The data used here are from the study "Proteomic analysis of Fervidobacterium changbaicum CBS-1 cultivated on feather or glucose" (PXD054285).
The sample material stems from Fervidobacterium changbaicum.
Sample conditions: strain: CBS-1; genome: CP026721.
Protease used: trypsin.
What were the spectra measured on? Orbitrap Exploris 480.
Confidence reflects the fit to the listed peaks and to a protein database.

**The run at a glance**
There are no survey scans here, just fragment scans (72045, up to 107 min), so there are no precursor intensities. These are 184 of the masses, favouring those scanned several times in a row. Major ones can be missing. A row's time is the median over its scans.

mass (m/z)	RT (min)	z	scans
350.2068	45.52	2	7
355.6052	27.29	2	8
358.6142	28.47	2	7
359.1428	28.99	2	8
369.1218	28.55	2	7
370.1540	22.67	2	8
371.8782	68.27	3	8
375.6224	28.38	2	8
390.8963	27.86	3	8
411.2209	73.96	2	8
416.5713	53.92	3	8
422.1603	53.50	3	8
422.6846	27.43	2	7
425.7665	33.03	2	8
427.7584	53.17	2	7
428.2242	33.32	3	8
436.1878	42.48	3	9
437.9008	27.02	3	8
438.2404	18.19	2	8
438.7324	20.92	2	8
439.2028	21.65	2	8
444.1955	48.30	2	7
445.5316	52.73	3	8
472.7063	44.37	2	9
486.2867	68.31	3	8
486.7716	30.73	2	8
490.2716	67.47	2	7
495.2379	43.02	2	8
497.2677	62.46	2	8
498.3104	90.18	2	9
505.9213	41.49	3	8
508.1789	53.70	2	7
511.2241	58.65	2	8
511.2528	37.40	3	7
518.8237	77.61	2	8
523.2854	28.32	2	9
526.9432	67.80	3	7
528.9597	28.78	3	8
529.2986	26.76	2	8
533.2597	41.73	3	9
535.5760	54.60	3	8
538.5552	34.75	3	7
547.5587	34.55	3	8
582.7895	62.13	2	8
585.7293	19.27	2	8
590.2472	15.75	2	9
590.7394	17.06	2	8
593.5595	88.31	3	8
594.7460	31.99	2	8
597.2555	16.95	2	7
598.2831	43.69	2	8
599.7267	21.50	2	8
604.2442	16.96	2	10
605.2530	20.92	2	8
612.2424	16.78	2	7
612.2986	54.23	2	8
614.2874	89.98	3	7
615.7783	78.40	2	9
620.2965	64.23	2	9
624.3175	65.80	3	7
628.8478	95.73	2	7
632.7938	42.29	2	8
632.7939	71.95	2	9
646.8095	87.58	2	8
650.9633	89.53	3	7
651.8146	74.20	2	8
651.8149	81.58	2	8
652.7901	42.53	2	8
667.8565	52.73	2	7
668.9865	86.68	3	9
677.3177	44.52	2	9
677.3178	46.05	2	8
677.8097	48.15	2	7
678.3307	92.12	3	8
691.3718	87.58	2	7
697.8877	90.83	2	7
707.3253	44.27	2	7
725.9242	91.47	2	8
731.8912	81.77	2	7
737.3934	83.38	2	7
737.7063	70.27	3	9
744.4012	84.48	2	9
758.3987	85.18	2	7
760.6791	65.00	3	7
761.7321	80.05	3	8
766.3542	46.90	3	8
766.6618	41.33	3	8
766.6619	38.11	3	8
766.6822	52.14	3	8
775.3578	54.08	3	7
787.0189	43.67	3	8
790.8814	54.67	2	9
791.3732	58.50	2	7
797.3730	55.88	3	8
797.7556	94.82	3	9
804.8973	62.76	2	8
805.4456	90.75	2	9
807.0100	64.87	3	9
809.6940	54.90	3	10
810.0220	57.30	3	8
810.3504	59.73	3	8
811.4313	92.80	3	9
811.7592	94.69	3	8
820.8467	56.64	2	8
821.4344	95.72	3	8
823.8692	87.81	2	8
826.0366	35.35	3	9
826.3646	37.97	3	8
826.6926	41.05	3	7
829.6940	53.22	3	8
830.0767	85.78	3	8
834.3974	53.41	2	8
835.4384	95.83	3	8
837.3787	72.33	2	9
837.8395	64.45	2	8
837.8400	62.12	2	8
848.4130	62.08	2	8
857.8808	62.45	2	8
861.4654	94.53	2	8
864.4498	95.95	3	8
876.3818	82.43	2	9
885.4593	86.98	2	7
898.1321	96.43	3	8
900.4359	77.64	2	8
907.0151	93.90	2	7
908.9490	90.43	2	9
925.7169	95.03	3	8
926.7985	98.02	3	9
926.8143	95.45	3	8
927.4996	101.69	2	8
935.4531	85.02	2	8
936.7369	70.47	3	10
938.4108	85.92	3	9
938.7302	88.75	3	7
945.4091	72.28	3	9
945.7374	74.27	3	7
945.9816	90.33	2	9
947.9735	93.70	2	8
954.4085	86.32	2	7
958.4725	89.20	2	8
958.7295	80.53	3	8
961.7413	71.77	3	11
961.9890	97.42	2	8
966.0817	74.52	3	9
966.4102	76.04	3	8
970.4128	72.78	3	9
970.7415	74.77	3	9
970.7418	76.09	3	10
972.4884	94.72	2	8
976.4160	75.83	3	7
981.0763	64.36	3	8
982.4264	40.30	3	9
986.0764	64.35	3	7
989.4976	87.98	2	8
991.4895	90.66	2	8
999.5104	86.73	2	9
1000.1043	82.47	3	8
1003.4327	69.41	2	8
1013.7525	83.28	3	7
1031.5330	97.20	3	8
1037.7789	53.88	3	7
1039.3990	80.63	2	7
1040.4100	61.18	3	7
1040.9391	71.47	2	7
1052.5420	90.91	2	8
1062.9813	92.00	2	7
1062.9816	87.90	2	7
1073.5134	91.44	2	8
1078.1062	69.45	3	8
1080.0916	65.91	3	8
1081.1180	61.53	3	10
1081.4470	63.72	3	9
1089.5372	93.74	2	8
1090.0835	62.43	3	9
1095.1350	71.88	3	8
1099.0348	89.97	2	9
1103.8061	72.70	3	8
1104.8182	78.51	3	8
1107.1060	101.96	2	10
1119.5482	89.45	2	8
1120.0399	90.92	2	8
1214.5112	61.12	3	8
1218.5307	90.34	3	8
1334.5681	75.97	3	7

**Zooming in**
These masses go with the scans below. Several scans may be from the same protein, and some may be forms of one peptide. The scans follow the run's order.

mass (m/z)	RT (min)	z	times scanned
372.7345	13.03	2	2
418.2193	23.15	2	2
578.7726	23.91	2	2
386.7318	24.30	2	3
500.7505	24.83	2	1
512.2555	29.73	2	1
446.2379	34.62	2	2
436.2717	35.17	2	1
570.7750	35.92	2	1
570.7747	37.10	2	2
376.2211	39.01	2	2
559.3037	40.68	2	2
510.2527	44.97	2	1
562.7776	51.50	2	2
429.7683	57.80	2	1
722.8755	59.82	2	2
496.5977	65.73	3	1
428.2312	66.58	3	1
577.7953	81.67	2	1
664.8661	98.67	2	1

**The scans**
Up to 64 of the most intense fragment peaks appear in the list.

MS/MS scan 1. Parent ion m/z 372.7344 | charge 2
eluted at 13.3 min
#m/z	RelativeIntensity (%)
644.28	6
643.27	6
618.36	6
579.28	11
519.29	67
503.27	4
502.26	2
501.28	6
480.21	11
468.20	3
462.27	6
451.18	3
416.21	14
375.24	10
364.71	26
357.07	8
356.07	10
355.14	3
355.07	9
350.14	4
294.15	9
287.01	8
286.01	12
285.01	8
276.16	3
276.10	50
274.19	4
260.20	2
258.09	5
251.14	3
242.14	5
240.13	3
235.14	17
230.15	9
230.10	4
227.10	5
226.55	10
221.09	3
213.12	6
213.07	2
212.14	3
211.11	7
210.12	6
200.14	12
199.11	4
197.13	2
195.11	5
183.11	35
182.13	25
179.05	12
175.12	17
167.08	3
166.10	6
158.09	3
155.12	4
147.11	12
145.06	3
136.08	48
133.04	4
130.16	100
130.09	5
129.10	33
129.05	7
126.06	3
Putative peptide: unassigned

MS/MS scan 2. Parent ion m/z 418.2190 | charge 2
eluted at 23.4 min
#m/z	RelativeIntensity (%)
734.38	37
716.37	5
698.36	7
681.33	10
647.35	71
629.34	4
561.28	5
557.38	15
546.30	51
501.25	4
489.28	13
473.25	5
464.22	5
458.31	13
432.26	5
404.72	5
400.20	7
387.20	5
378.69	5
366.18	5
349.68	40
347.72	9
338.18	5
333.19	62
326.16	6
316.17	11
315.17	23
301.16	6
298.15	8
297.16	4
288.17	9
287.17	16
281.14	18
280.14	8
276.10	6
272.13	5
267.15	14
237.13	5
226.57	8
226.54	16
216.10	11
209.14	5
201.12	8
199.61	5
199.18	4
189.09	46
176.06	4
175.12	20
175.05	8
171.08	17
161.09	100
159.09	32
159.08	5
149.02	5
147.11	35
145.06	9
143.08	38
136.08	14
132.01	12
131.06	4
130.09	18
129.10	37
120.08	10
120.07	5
Putative peptide: TSTGGVWK 99%
Labelled peaks: 129.10 = y1-H2O; 130.09 = y1-NH3; 147.11 = y1; 159.08 = internal TG; 159.09 = imm(W); 161.09 = a2; 171.08 = b2-H2O; 189.09 = b2; 216.10 = internal TGG; 272.13 = b3-H2O; 315.17 = y6-H2O++; 316.17 = y2-NH3; 333.19 = y2; 432.26 = y3; 489.28 = y4; 546.30 = y5; 629.34 = y6-H2O; 647.35 = y6; 716.37 = y7-H2O; 734.38 = y7

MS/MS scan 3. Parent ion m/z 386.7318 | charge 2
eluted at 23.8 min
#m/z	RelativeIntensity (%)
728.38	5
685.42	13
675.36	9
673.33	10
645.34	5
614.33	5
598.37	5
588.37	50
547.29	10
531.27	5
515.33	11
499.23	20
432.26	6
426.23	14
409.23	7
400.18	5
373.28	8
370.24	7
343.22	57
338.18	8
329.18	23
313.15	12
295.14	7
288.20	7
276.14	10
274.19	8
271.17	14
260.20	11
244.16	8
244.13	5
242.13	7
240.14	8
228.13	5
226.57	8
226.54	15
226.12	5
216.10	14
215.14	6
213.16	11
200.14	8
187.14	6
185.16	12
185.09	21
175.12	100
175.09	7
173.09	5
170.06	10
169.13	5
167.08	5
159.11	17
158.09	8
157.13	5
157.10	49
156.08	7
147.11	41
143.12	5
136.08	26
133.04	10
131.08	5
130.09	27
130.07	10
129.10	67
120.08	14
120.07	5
Putative peptide: SPSQLIK 95%
Labelled peaks: 129.10 = y1-H2O; 130.09 = y1-NH3; 147.11 = y1; 157.10 = a2; 167.08 = b2-H2O; 185.09 = b2; 244.13 = a3; 260.20 = y2; 295.14 = internal PSQ-H2O; 313.15 = internal PSQ; 329.18 = internal SQL; 343.22 = y6++; 373.28 = y3; 400.18 = b4; 426.23 = internal PSQL; 588.37 = y5; 685.42 = y6

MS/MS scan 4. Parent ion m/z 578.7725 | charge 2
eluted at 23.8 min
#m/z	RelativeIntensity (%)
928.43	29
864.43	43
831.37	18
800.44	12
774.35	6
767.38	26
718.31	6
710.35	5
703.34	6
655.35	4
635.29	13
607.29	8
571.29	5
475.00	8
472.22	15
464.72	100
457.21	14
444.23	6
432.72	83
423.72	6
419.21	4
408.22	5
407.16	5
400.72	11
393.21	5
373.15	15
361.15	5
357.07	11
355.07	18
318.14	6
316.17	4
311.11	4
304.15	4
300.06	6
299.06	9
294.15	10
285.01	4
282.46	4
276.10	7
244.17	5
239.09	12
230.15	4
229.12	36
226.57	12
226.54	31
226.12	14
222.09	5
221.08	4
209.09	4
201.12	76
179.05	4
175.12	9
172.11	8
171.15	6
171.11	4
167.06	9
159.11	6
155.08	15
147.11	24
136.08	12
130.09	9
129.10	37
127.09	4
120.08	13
Putative peptide: VEPGAM(ox)VYM(ox)K 99%
Labelled peaks: 129.10 = y1-H2O; 130.09 = y1-NH3; 136.08 = imm(Y); 147.11 = y1; 201.12 = a2; 226.12 = internal PGA; 229.12 = b2; 230.15 = y2-CH4SO; 276.10 = internal GAM(ox); 294.15 = y2; 373.15 = internal PGAM(ox); 393.21 = y3-CH4SO; 432.72 = y8-CH4SO++; 457.21 = y3; 464.72 = y8++; 472.22 = internal PGAM(ox)V; 635.29 = internal PGAM(ox)VY; 710.35 = y6-CH4SO; 767.38 = y7-CH4SO; 774.35 = y6; 831.37 = y7; 864.43 = y8-CH4SO; 928.43 = y8

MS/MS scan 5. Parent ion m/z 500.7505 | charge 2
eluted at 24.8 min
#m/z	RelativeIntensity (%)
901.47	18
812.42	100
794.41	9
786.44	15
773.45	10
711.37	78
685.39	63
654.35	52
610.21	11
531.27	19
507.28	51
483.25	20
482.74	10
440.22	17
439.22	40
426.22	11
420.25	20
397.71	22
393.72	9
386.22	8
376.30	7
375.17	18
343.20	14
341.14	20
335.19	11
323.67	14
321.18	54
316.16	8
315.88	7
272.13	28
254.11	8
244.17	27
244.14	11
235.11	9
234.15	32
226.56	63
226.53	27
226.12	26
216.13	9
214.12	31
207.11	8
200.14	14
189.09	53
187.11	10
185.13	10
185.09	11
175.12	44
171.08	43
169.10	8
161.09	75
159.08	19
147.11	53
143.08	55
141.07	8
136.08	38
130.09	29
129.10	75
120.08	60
Putative peptide: STTGFSVSSK 99%
Labelled peaks: 120.08 = imm(F); 129.10 = y1-H2O; 130.09 = y1-NH3; 141.07 = internal TG-H2O; 147.11 = y1; 159.08 = internal TG; 161.09 = a2; 169.10 = internal SV-H2O; 171.08 = b2-H2O; 187.11 = internal SV; 189.09 = b2; 207.11 = internal FS-CO; 216.13 = y2-H2O; 234.15 = y2; 235.11 = internal FS; 272.13 = b3-H2O; 321.18 = y3; 397.71 = y8-H2O++; 420.25 = y4; 507.28 = y5; 654.35 = y6; 711.37 = y7; 794.41 = y8-H2O; 812.42 = y8

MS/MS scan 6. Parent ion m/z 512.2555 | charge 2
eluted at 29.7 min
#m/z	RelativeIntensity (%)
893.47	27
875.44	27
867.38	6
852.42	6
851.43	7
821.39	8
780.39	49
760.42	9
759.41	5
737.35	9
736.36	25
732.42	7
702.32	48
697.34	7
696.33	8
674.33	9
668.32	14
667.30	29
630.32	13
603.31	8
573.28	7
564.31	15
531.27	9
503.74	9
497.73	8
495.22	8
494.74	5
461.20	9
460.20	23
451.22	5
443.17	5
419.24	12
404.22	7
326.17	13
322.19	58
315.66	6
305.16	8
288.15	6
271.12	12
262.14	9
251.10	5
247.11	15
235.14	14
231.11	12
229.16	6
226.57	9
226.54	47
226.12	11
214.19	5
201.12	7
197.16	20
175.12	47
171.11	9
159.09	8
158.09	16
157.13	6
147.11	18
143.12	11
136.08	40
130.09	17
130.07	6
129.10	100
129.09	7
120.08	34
Putative peptide: MRGDIEFR 99%
Labelled peaks: 120.08 = imm(F); 158.09 = y1-NH3; 175.12 = y1; 271.12 = b2-NH3; 288.15 = b2; 305.16 = y2-NH3; 322.19 = y2; 443.17 = b4-NH3; 460.20 = b4; 503.74 = p-NH3++; 564.31 = y4; 573.28 = b5; 674.33 = a6; 702.32 = b6; 736.36 = y6; 875.44 = y7-NH3

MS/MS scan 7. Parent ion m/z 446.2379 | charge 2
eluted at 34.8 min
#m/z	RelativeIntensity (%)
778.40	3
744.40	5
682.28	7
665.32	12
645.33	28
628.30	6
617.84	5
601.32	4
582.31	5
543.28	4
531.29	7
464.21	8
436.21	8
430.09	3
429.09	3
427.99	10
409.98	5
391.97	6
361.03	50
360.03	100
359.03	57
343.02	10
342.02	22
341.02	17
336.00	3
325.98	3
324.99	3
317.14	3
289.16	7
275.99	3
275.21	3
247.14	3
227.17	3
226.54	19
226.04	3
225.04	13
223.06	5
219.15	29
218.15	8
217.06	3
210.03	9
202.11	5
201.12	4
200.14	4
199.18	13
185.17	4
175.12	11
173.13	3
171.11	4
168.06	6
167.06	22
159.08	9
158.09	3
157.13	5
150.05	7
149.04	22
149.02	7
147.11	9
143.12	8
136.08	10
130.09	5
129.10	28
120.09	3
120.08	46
Putative peptide: FVNLENR 98%
Labelled peaks: 120.08 = imm(F); 158.09 = y1-NH3; 175.12 = y1; 219.15 = a2; 247.14 = b2; 289.16 = y2; 531.29 = y4; 628.30 = y5-NH3; 645.33 = y5; 744.40 = y6

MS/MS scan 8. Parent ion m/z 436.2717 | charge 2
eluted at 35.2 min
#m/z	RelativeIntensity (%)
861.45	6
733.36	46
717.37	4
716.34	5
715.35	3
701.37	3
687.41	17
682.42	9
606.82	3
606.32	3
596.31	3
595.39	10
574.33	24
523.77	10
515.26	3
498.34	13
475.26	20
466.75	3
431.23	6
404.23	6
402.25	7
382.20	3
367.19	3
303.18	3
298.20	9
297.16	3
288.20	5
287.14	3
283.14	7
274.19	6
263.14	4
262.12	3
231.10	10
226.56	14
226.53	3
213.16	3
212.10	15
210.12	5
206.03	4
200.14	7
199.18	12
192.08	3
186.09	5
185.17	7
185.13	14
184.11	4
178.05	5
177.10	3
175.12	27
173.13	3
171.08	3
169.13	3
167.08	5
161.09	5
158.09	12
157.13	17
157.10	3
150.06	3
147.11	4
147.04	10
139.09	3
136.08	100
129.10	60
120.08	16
Putative peptide: ALIVATGAR 95%
Labelled peaks: 157.13 = a2; 158.09 = y1-NH3; 175.12 = y1; 185.13 = b2; 303.18 = y3; 404.23 = y4; 475.26 = y5; 574.33 = y6; 687.41 = y7

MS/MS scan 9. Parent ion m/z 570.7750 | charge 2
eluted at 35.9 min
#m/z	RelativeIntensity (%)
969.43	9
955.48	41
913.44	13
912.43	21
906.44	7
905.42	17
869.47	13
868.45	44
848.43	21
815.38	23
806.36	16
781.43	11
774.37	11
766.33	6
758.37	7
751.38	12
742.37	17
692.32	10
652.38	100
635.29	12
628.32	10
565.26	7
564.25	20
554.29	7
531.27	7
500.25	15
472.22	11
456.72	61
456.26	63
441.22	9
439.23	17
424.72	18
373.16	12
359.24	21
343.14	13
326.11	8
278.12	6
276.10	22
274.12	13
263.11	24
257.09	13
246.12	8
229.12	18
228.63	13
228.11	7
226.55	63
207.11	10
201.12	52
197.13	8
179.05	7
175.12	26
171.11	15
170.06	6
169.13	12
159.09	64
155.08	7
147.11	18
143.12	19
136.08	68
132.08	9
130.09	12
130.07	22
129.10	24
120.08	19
Compared with scan 4, this peptide measures about 16.00 Da lighter. The peaks in common include that scan's b2 and y1. Shifted by that mass, divided by the ion's charge: scan 4's y3 to 441.22, y6 to 758.37, y7 to 815.38, y8 to 912.43, y8++ to 456.72.
Putative peptide: VEPGAM(ox)VYMK 95%
Labelled peaks: 129.10 = y1-H2O; 130.09 = y1-NH3; 136.08 = imm(Y); 147.11 = y1; 201.12 = a2; 229.12 = b2; 276.10 = internal GAM(ox); 373.16 = internal PGAM(ox); 424.72 = y8-CH4SO++; 441.22 = y3; 456.72 = y8++; 472.22 = internal PGAM(ox)V; 635.29 = internal PGAM(ox)VY; 751.38 = y7-CH4SO; 758.37 = y6; 815.38 = y7; 848.43 = y8-CH4SO; 912.43 = y8

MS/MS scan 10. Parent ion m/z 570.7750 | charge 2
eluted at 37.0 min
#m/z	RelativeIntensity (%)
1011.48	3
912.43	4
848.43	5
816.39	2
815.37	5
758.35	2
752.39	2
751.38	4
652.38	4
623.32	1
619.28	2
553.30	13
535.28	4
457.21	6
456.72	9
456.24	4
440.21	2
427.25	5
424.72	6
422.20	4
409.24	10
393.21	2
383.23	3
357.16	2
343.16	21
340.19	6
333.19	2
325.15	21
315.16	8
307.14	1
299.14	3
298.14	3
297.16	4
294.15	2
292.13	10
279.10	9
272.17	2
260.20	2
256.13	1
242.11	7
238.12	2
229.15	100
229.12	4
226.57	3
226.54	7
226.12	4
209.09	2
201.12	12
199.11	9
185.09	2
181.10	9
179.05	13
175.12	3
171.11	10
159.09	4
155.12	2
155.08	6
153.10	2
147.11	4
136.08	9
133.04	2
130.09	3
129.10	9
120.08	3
The same precursor as scan 9. A modification may sit on another residue here, which would move the fragments between the two sites. Recurring here: that scan's y1, y6, y7, y8 and y8++.
Putative peptide: VEPGAMVYM(ox)K 90%
Labelled peaks: 129.10 = y1-H2O; 130.09 = y1-NH3; 136.08 = imm(Y); 147.11 = y1; 201.12 = a2; 294.15 = y2; 393.21 = y3-CH4SO; 424.72 = y8-CH4SO++; 456.72 = y8++; 457.21 = y3; 623.32 = y5-CH4SO; 751.38 = y7-CH4SO; 758.35 = y6; 815.37 = y7; 848.43 = y8-CH4SO; 912.43 = y8

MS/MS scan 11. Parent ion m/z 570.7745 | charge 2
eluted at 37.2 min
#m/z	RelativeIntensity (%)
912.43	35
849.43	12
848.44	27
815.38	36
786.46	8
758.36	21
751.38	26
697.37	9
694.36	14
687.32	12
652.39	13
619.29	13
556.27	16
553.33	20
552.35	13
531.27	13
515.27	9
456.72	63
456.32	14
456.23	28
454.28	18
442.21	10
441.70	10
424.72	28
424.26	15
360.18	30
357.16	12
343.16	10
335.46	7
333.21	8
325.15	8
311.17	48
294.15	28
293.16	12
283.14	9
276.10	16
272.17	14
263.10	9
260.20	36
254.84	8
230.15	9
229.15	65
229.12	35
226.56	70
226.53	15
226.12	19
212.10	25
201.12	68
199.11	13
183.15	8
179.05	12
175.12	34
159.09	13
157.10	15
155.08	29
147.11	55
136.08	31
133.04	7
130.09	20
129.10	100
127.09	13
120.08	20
The same precursor as scan 9. A modification may sit on another residue here, which would move the fragments between the two sites. The peaks in common include scan 9's b2, y1, y6, y7, y8 and y8++.
Putative peptide: VEPGAMVYM(ox)K 98%
Labelled peaks: 129.10 = y1-H2O; 130.09 = y1-NH3; 136.08 = imm(Y); 147.11 = y1; 201.12 = a2; 226.12 = internal PGA; 229.12 = b2; 230.15 = y2-CH4SO; 294.15 = y2; 357.16 = internal PGAM; 424.72 = y8-CH4SO++; 456.72 = y8++; 556.27 = y4; 687.32 = y5; 694.36 = y6-CH4SO; 751.38 = y7-CH4SO; 758.36 = y6; 815.38 = y7; 912.43 = y8

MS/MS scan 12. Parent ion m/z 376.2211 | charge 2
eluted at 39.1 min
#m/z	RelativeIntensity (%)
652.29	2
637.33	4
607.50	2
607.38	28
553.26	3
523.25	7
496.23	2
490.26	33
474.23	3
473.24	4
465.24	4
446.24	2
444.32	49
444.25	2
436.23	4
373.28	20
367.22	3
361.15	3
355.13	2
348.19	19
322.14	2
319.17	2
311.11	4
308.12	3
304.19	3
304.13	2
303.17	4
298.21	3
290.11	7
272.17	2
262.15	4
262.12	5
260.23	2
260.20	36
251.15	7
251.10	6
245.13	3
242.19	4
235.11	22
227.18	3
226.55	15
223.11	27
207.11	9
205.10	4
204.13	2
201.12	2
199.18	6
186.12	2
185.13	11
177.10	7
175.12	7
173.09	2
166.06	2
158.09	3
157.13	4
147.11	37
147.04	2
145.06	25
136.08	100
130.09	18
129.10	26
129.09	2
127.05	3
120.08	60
Putative peptide: GSYALLK 99%
Labelled peaks: 127.05 = b2-H2O; 129.10 = y1-H2O; 130.09 = y1-NH3; 136.08 = imm(Y); 145.06 = b2; 147.11 = y1; 157.13 = internal AL-CO; 185.13 = internal AL; 199.18 = internal LL-CO; 207.11 = internal YA-CO; 223.11 = internal SY-CO; 227.18 = internal LL; 235.11 = internal YA; 242.19 = y2-H2O; 251.10 = internal SY; 260.20 = y2; 290.11 = b3-H2O; 298.21 = internal ALL; 304.13 = internal SYA-H2O; 304.19 = y5++; 308.12 = b3; 322.14 = internal SYA; 348.19 = internal YAL; 361.15 = b4-H2O; 367.22 = p-H2O++; 373.28 = y3; 444.32 = y4; 474.23 = b5-H2O; 607.38 = y5

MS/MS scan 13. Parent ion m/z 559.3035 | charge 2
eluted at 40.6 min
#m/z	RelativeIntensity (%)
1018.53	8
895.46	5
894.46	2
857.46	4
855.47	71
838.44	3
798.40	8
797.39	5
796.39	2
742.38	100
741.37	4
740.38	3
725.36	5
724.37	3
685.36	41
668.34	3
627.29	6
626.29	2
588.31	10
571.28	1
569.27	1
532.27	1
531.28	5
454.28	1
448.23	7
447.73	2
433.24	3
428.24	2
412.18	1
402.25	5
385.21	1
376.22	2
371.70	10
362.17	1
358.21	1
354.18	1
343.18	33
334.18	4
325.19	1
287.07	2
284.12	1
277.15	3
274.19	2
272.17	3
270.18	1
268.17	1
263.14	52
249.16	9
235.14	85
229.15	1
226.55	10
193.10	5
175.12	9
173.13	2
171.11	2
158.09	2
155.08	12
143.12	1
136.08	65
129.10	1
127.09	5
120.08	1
Putative peptide: VYLGPGEQVR 99%
Labelled peaks: 127.09 = internal GP-CO; 136.08 = imm(Y); 143.12 = internal LG-CO; 155.08 = internal GP; 158.09 = y1-NH3; 171.11 = internal LG; 175.12 = y1; 235.14 = a2; 249.16 = internal YL-CO; 263.14 = b2; 268.17 = internal LGP; 274.19 = y2; 277.15 = internal YL; 284.12 = internal PGE; 325.19 = internal LGPG; 334.18 = y6-H2O++; 343.18 = y6++; 358.21 = b3-H2O; 371.70 = y7++; 376.22 = b3; 385.21 = y3-NH3; 402.25 = y3; 412.18 = internal PGEQ; 428.24 = y8++; 433.24 = b4; 571.28 = y5-NH3; 588.31 = y5; 668.34 = y6-NH3; 685.36 = y6; 724.37 = y7-H2O; 725.36 = y7-NH3; 742.38 = y7; 838.44 = y8-NH3; 855.47 = y8; 1018.53 = y9

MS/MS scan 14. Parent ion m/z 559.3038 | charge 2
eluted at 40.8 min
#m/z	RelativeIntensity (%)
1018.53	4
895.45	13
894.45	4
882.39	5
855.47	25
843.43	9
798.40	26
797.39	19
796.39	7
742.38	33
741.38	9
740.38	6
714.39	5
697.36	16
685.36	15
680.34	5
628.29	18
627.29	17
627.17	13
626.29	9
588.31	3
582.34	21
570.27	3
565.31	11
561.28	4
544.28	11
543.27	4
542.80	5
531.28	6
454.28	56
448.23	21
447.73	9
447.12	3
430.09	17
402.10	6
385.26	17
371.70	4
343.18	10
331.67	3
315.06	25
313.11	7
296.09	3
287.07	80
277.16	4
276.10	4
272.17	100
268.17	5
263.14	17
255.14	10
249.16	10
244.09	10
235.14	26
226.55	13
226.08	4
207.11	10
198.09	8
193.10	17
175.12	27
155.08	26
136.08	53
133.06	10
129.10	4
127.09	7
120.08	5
The same precursor as scan 13 and at about the same time. The peaks in common include scan 13's y1, y5, y6, y6++, y7, y7++, y8 and y9.
Putative peptide: VYLGPGEQVR 99%
Labelled peaks: 136.08 = imm(Y); 175.12 = y1; 235.14 = a2; 263.14 = b2; 268.17 = internal LGP; 343.18 = y6++; 371.70 = y7++; 588.31 = y5; 685.36 = y6; 742.38 = y7; 855.47 = y8; 1018.53 = y9

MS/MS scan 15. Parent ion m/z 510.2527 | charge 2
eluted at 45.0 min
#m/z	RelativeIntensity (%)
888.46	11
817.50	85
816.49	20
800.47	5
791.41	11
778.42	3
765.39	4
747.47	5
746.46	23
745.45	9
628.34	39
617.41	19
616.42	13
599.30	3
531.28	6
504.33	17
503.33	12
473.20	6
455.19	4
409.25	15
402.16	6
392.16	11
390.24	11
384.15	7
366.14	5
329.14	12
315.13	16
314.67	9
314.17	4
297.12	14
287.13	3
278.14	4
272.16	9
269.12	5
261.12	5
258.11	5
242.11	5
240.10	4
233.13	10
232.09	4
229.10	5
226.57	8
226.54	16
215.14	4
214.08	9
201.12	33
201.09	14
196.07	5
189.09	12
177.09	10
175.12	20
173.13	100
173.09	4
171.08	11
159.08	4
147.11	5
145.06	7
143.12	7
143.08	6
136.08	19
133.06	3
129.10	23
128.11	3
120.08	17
Putative peptide: MPYPGGLER 98%
Labelled peaks: 136.08 = imm(Y); 175.12 = y1; 229.10 = b2; 287.13 = y2-NH3; 314.67 = y6++; 392.16 = b3; 531.28 = y5; 628.34 = y6; 791.41 = y7; 888.46 = y8
Likely also present: SIAEILSKR, charge 2, m/z 508.81; its peaks: 201.12 = b2; 390.24 = y3; 503.33 = y4; 616.42 = y5; 745.45 = y6; 816.49 = y7

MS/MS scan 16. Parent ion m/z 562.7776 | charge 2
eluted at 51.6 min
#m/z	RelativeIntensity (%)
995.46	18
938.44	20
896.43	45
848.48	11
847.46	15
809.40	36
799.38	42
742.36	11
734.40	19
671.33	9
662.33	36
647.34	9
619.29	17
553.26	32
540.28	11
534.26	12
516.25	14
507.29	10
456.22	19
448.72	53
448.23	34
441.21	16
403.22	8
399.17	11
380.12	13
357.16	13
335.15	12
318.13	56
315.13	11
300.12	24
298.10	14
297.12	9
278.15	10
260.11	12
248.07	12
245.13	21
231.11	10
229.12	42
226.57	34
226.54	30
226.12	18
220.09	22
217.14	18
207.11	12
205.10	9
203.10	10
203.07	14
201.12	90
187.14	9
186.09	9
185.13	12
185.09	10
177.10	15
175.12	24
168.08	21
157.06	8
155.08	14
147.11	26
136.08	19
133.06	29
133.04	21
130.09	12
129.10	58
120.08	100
Against scan 11, this peptide measures about 15.99 Da lighter. Shared peaks include scan 11's b2 and y1. Moved by the same mass: scan 11's y2 to 278.15, y4 to 540.28, y5 to 671.33, y6 to 742.36, y7 to 799.38.
Putative peptide: VEPGAMVYMK 99%
Labelled peaks: 129.10 = y1-H2O; 130.09 = y1-NH3; 136.08 = imm(Y); 147.11 = y1; 201.12 = a2; 226.12 = internal PGA; 229.12 = b2; 260.11 = internal GAM; 278.15 = y2; 357.16 = internal PGAM; 441.21 = y3; 448.72 = y8++; 456.22 = internal PGAMV; 540.28 = y4; 619.29 = internal PGAMVY; 671.33 = y5; 742.36 = y6; 799.38 = y7; 896.43 = y8
Likely also present: QGEFVDLC(cam)R, charge 2, m/z 562.26; its peaks: 175.12 = y1; 186.09 = b2; 315.13 = b3; 335.15 = y2; 448.23 = y3; 662.33 = y5; 809.40 = y6; 938.44 = y7; 995.46 = y8

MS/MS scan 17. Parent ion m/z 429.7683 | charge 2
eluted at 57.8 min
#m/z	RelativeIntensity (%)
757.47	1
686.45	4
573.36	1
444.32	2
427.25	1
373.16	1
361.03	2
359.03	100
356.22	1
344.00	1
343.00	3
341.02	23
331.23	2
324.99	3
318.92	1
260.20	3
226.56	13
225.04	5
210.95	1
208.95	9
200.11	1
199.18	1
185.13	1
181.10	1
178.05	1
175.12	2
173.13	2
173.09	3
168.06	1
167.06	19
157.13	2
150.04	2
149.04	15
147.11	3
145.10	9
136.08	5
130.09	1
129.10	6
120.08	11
Putative peptide: TALELALK 90%
Labelled peaks: 129.10 = y1-H2O; 130.09 = y1-NH3; 145.10 = a2; 147.11 = y1; 173.09 = b2; 260.20 = y2; 331.23 = y3; 444.32 = y4; 573.36 = y5; 686.45 = y6

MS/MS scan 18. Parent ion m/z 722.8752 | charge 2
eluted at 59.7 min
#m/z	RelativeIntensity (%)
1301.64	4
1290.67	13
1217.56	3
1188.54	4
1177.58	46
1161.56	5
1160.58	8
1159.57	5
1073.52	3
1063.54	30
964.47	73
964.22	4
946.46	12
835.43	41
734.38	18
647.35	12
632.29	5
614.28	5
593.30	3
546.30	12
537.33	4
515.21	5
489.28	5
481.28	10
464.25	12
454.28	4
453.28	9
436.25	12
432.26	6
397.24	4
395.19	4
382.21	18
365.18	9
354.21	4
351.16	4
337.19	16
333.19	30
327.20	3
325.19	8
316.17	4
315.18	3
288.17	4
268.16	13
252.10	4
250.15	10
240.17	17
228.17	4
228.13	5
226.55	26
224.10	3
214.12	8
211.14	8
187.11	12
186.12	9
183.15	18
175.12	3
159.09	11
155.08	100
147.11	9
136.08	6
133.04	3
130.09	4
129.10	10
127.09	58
Relative to scan 2, this peptide measures about 609.31 Da heavier. Shared peaks include scan 2's y1, y2, y3, y4, y5, y6 and y7.
Putative peptide: GPINVETSTGGVWK 99%
Labelled peaks: 127.09 = a2; 129.10 = y1-H2O; 130.09 = y1-NH3; 147.11 = y1; 155.08 = b2; 159.09 = imm(W); 183.15 = internal PI-CO; 186.12 = internal NV-CO; 211.14 = internal PI; 214.12 = internal NV; 228.13 = internal IN; 240.17 = a3; 250.15 = b3-H2O; 268.16 = b3; 315.18 = y2-H2O; 316.17 = y2-NH3; 325.19 = internal PIN; 327.20 = internal INV; 333.19 = y2; 354.21 = a4; 365.18 = b4-NH3; 382.21 = b4; 432.26 = y3; 453.28 = a5; 464.25 = b5-NH3; 481.28 = b5; 489.28 = y4; 546.30 = y5; 593.30 = b6-NH3; 647.35 = y6; 734.38 = y7; 835.43 = y8; 946.46 = y9-H2O; 964.47 = y9; 1063.54 = y10; 1159.57 = y11-H2O; 1177.58 = y11; 1290.67 = y12

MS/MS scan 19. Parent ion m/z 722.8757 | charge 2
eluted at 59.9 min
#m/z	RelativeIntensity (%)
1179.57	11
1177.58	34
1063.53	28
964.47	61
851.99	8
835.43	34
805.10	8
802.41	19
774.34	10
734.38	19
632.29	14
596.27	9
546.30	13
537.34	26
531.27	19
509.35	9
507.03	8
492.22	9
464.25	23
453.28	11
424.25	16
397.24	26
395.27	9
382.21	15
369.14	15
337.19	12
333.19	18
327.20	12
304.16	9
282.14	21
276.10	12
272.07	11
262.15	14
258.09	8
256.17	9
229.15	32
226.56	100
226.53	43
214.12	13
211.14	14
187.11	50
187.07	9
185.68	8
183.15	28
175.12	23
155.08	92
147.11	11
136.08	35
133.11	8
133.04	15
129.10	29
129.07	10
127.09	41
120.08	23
Same precursor as scan 18 and at about the same time. The peaks in common include that scan's y1, y2, y5, y7, y8, y9, y10 and y11.
Putative peptide: GPINVETSTGGVWK 99%
Labelled peaks: 127.09 = a2; 129.10 = y1-H2O; 147.11 = y1; 155.08 = b2; 214.12 = internal GGV; 327.20 = internal INV; 333.19 = y2; 382.21 = b4; 424.25 = internal PINV; 464.25 = b5-NH3; 546.30 = y5; 734.38 = y7; 835.43 = y8; 964.47 = y9; 1063.53 = y10; 1177.58 = y11

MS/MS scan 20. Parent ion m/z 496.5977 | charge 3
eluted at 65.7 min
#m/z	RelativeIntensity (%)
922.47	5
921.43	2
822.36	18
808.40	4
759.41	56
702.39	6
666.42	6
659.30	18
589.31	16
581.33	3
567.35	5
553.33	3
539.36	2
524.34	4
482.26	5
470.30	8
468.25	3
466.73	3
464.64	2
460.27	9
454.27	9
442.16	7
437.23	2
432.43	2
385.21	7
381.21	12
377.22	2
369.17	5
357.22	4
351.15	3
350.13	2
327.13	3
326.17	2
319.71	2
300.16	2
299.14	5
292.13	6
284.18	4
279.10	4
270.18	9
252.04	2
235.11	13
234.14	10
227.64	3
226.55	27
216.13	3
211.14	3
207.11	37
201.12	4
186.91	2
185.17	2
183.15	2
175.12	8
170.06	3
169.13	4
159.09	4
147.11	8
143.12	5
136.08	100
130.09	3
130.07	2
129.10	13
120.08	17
Putative peptide: LKDLPVYYDFSK 99%
Labelled peaks: 120.08 = imm(F); 129.10 = y1-H2O; 130.09 = y1-NH3; 136.08 = imm(Y); 147.11 = y1; 216.13 = y2-H2O; 234.14 = y2; 284.18 = b5++; 326.17 = internal DLP; 350.13 = internal DFS; 357.22 = b3; 381.21 = y3; 442.16 = internal YYD; 454.27 = internal KDLP; 470.30 = b4; 539.36 = a5; 567.35 = b5; 659.30 = y5; 666.42 = b6; 822.36 = y6; 921.43 = y7
Likely also present: AYGIEWVR, charge 2, m/z 497.26; its peaks: 175.12 = y1; 235.11 = b2; 292.13 = b3; 460.27 = y3; 589.31 = y4; 702.39 = y5; 759.41 = y6

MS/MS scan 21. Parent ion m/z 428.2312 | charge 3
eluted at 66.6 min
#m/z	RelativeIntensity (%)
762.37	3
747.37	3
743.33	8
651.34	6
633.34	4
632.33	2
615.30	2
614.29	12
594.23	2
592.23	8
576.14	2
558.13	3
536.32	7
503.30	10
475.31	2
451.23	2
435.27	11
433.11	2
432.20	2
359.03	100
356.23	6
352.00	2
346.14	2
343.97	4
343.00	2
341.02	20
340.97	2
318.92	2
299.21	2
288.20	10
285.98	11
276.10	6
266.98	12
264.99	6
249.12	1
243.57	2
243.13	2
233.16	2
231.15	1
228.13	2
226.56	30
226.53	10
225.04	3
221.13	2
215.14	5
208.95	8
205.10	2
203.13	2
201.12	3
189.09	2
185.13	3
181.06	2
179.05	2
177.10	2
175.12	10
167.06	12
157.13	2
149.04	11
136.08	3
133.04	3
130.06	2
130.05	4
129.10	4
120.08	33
Putative peptide: KGLGFEDTFLR 99%
Labelled peaks: 120.08 = imm(F); 175.12 = y1; 228.13 = internal GLG; 288.20 = y2; 299.21 = b3; 356.23 = b4; 435.27 = y3; 503.30 = b5; 536.32 = y4; 615.30 = b6-NH3; 632.33 = b6; 633.34 = y5-H2O; 651.34 = y5; 747.37 = b7; 762.37 = y6-H2O

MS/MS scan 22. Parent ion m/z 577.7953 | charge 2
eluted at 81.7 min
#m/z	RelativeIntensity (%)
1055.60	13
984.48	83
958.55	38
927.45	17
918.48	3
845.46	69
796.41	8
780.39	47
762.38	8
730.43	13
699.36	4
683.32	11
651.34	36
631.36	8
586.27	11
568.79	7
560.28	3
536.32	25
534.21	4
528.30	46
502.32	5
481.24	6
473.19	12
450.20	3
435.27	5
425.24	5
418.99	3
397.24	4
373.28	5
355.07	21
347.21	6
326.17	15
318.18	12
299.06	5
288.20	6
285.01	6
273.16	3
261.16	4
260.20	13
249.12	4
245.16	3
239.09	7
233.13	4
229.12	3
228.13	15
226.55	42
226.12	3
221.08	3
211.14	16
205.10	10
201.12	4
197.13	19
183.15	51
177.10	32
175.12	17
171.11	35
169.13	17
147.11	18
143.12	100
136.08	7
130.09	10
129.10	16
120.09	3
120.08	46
Relative to scan 21, the neutral mass is about 128.10 Da lighter. The peaks in common include that scan's y1, y2, y3, y4 and y5. Moved by the same mass: scan 21's b3 to 171.11 (b2 here), b4 to 228.13 (b3 here).
Putative peptide: GLGFEDTFLR 99%
Labelled peaks: 120.08 = imm(F); 143.12 = a2; 171.11 = b2; 175.12 = y1; 177.10 = internal GF-CO; 205.10 = internal GF; 228.13 = b3; 249.12 = internal TF; 261.16 = internal FL; 288.20 = y2; 435.27 = y3; 536.32 = y4; 568.79 = p-H2O++; 651.34 = y5; 762.38 = y6-H2O; 780.39 = y6; 927.45 = y7; 984.48 = y8
Likely also present: VPIDVEEILK, charge 2, m/z 577.84; its peaks: 147.11 = y1; 197.13 = b2; 260.20 = y2; 373.28 = y3; 425.24 = b4; 502.32 = y4; 631.36 = y5; 730.43 = y6; 845.46 = y7; 958.55 = y8; 1055.60 = y9

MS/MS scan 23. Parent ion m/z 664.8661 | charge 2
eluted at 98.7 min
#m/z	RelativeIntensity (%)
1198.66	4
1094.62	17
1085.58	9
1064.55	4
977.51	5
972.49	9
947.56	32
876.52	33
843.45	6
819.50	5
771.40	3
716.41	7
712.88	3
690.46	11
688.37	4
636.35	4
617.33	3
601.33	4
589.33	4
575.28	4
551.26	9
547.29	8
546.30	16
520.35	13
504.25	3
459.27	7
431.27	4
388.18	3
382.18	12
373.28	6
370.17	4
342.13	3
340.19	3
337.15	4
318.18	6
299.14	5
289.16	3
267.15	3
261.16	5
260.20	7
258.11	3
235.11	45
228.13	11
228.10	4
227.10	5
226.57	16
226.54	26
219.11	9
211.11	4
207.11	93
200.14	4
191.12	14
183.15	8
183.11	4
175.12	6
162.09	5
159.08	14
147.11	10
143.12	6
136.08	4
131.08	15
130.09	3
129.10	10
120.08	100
Putative peptide: SFFAGEGIFLLK 99%
Labelled peaks: 120.08 = imm(F); 129.10 = y1-H2O; 130.09 = y1-NH3; 147.11 = y1; 191.12 = internal FA-CO; 207.11 = a2; 219.11 = internal FA; 235.11 = b2; 258.11 = internal AGE; 260.20 = y2; 261.16 = internal IF; 318.18 = internal GIF; 373.28 = y3; 382.18 = b3; 431.27 = internal GIFL; 520.35 = y4; 690.46 = y6; 819.50 = y7; 876.52 = y8; 947.56 = y9; 1094.62 = y10

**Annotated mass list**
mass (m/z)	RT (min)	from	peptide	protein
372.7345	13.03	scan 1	not assigned	-
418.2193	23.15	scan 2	TSTGGVWK	TIGR00266 family protein (A0ABX5QRW5)
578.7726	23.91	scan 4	VEPGAM(ox)VYM(ox)K	TIGR00266 family protein (A0ABX5QRW5)
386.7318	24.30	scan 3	SPSQLIK	Uncharacterized protein (A0ABX5QPH0)
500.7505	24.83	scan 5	STTGFSVSSK	Uncharacterized protein (A0ABX5QPH0)
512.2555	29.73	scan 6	MRGDIEFR	TIGR00266 family protein (A0ABX5QRW5)
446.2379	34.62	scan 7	FVNLENR	FAD-dependent oxidoreductase (A0ABX5QU62)
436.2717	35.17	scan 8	ALIVATGAR	FAD-dependent oxidoreductase (A0ABX5QU62)
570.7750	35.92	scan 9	VEPGAM(ox)VYMK	TIGR00266 family protein (A0ABX5QRW5)
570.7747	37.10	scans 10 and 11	VEPGAMVYM(ox)K	TIGR00266 family protein (A0ABX5QRW5)
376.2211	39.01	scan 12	GSYALLK	TIGR00266 family protein (A0ABX5QRW5)
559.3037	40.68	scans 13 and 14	VYLGPGEQVR	TIGR00266 family protein (A0ABX5QRW5)
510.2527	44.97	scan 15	MPYPGGLER	FAD-dependent oxidoreductase (A0ABX5QU62)
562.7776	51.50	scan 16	VEPGAMVYMK	TIGR00266 family protein (A0ABX5QRW5)
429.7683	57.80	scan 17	TALELALK	Uncharacterized protein (A0ABX5QPH0)
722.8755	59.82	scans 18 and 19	GPINVETSTGGVWK	TIGR00266 family protein (A0ABX5QRW5)
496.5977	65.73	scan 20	LKDLPVYYDFSK	Uncharacterized protein (A0ABX5QPH0)
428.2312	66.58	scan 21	KGLGFEDTFLR	Uncharacterized protein (A0ABX5QPH0)
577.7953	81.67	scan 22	GLGFEDTFLR	Uncharacterized protein (A0ABX5QPH0)
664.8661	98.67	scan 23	SFFAGEGIFLLK	TIGR00266 family protein (A0ABX5QRW5)

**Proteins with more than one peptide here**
- Scans 2, 4, 6, 9, 10, 11, 12, 13, 14, 16, 18, 19 and 23: 7 peptides of TIGR00266 family protein (CBS1_04725, A0ABX5QRW5). These scans cover residues 1-49 and 118-129 of its 224 residues.
- Scans 3, 5, 17, 20, 21 and 22: 6 peptides of Uncharacterized protein (CBS1_00380, A0ABX5QPH0). These scans cover residues 64-74, 139-145, 185-192, 408-419 and 437-446 of its 465 residues.
- Scans 7, 8 and 15: 3 peptides of FAD-dependent oxidoreductase (CBS1_02305, A0ABX5QU62). These scans cover residues 114-122, 148-154 and 190-198 of its 412 residues.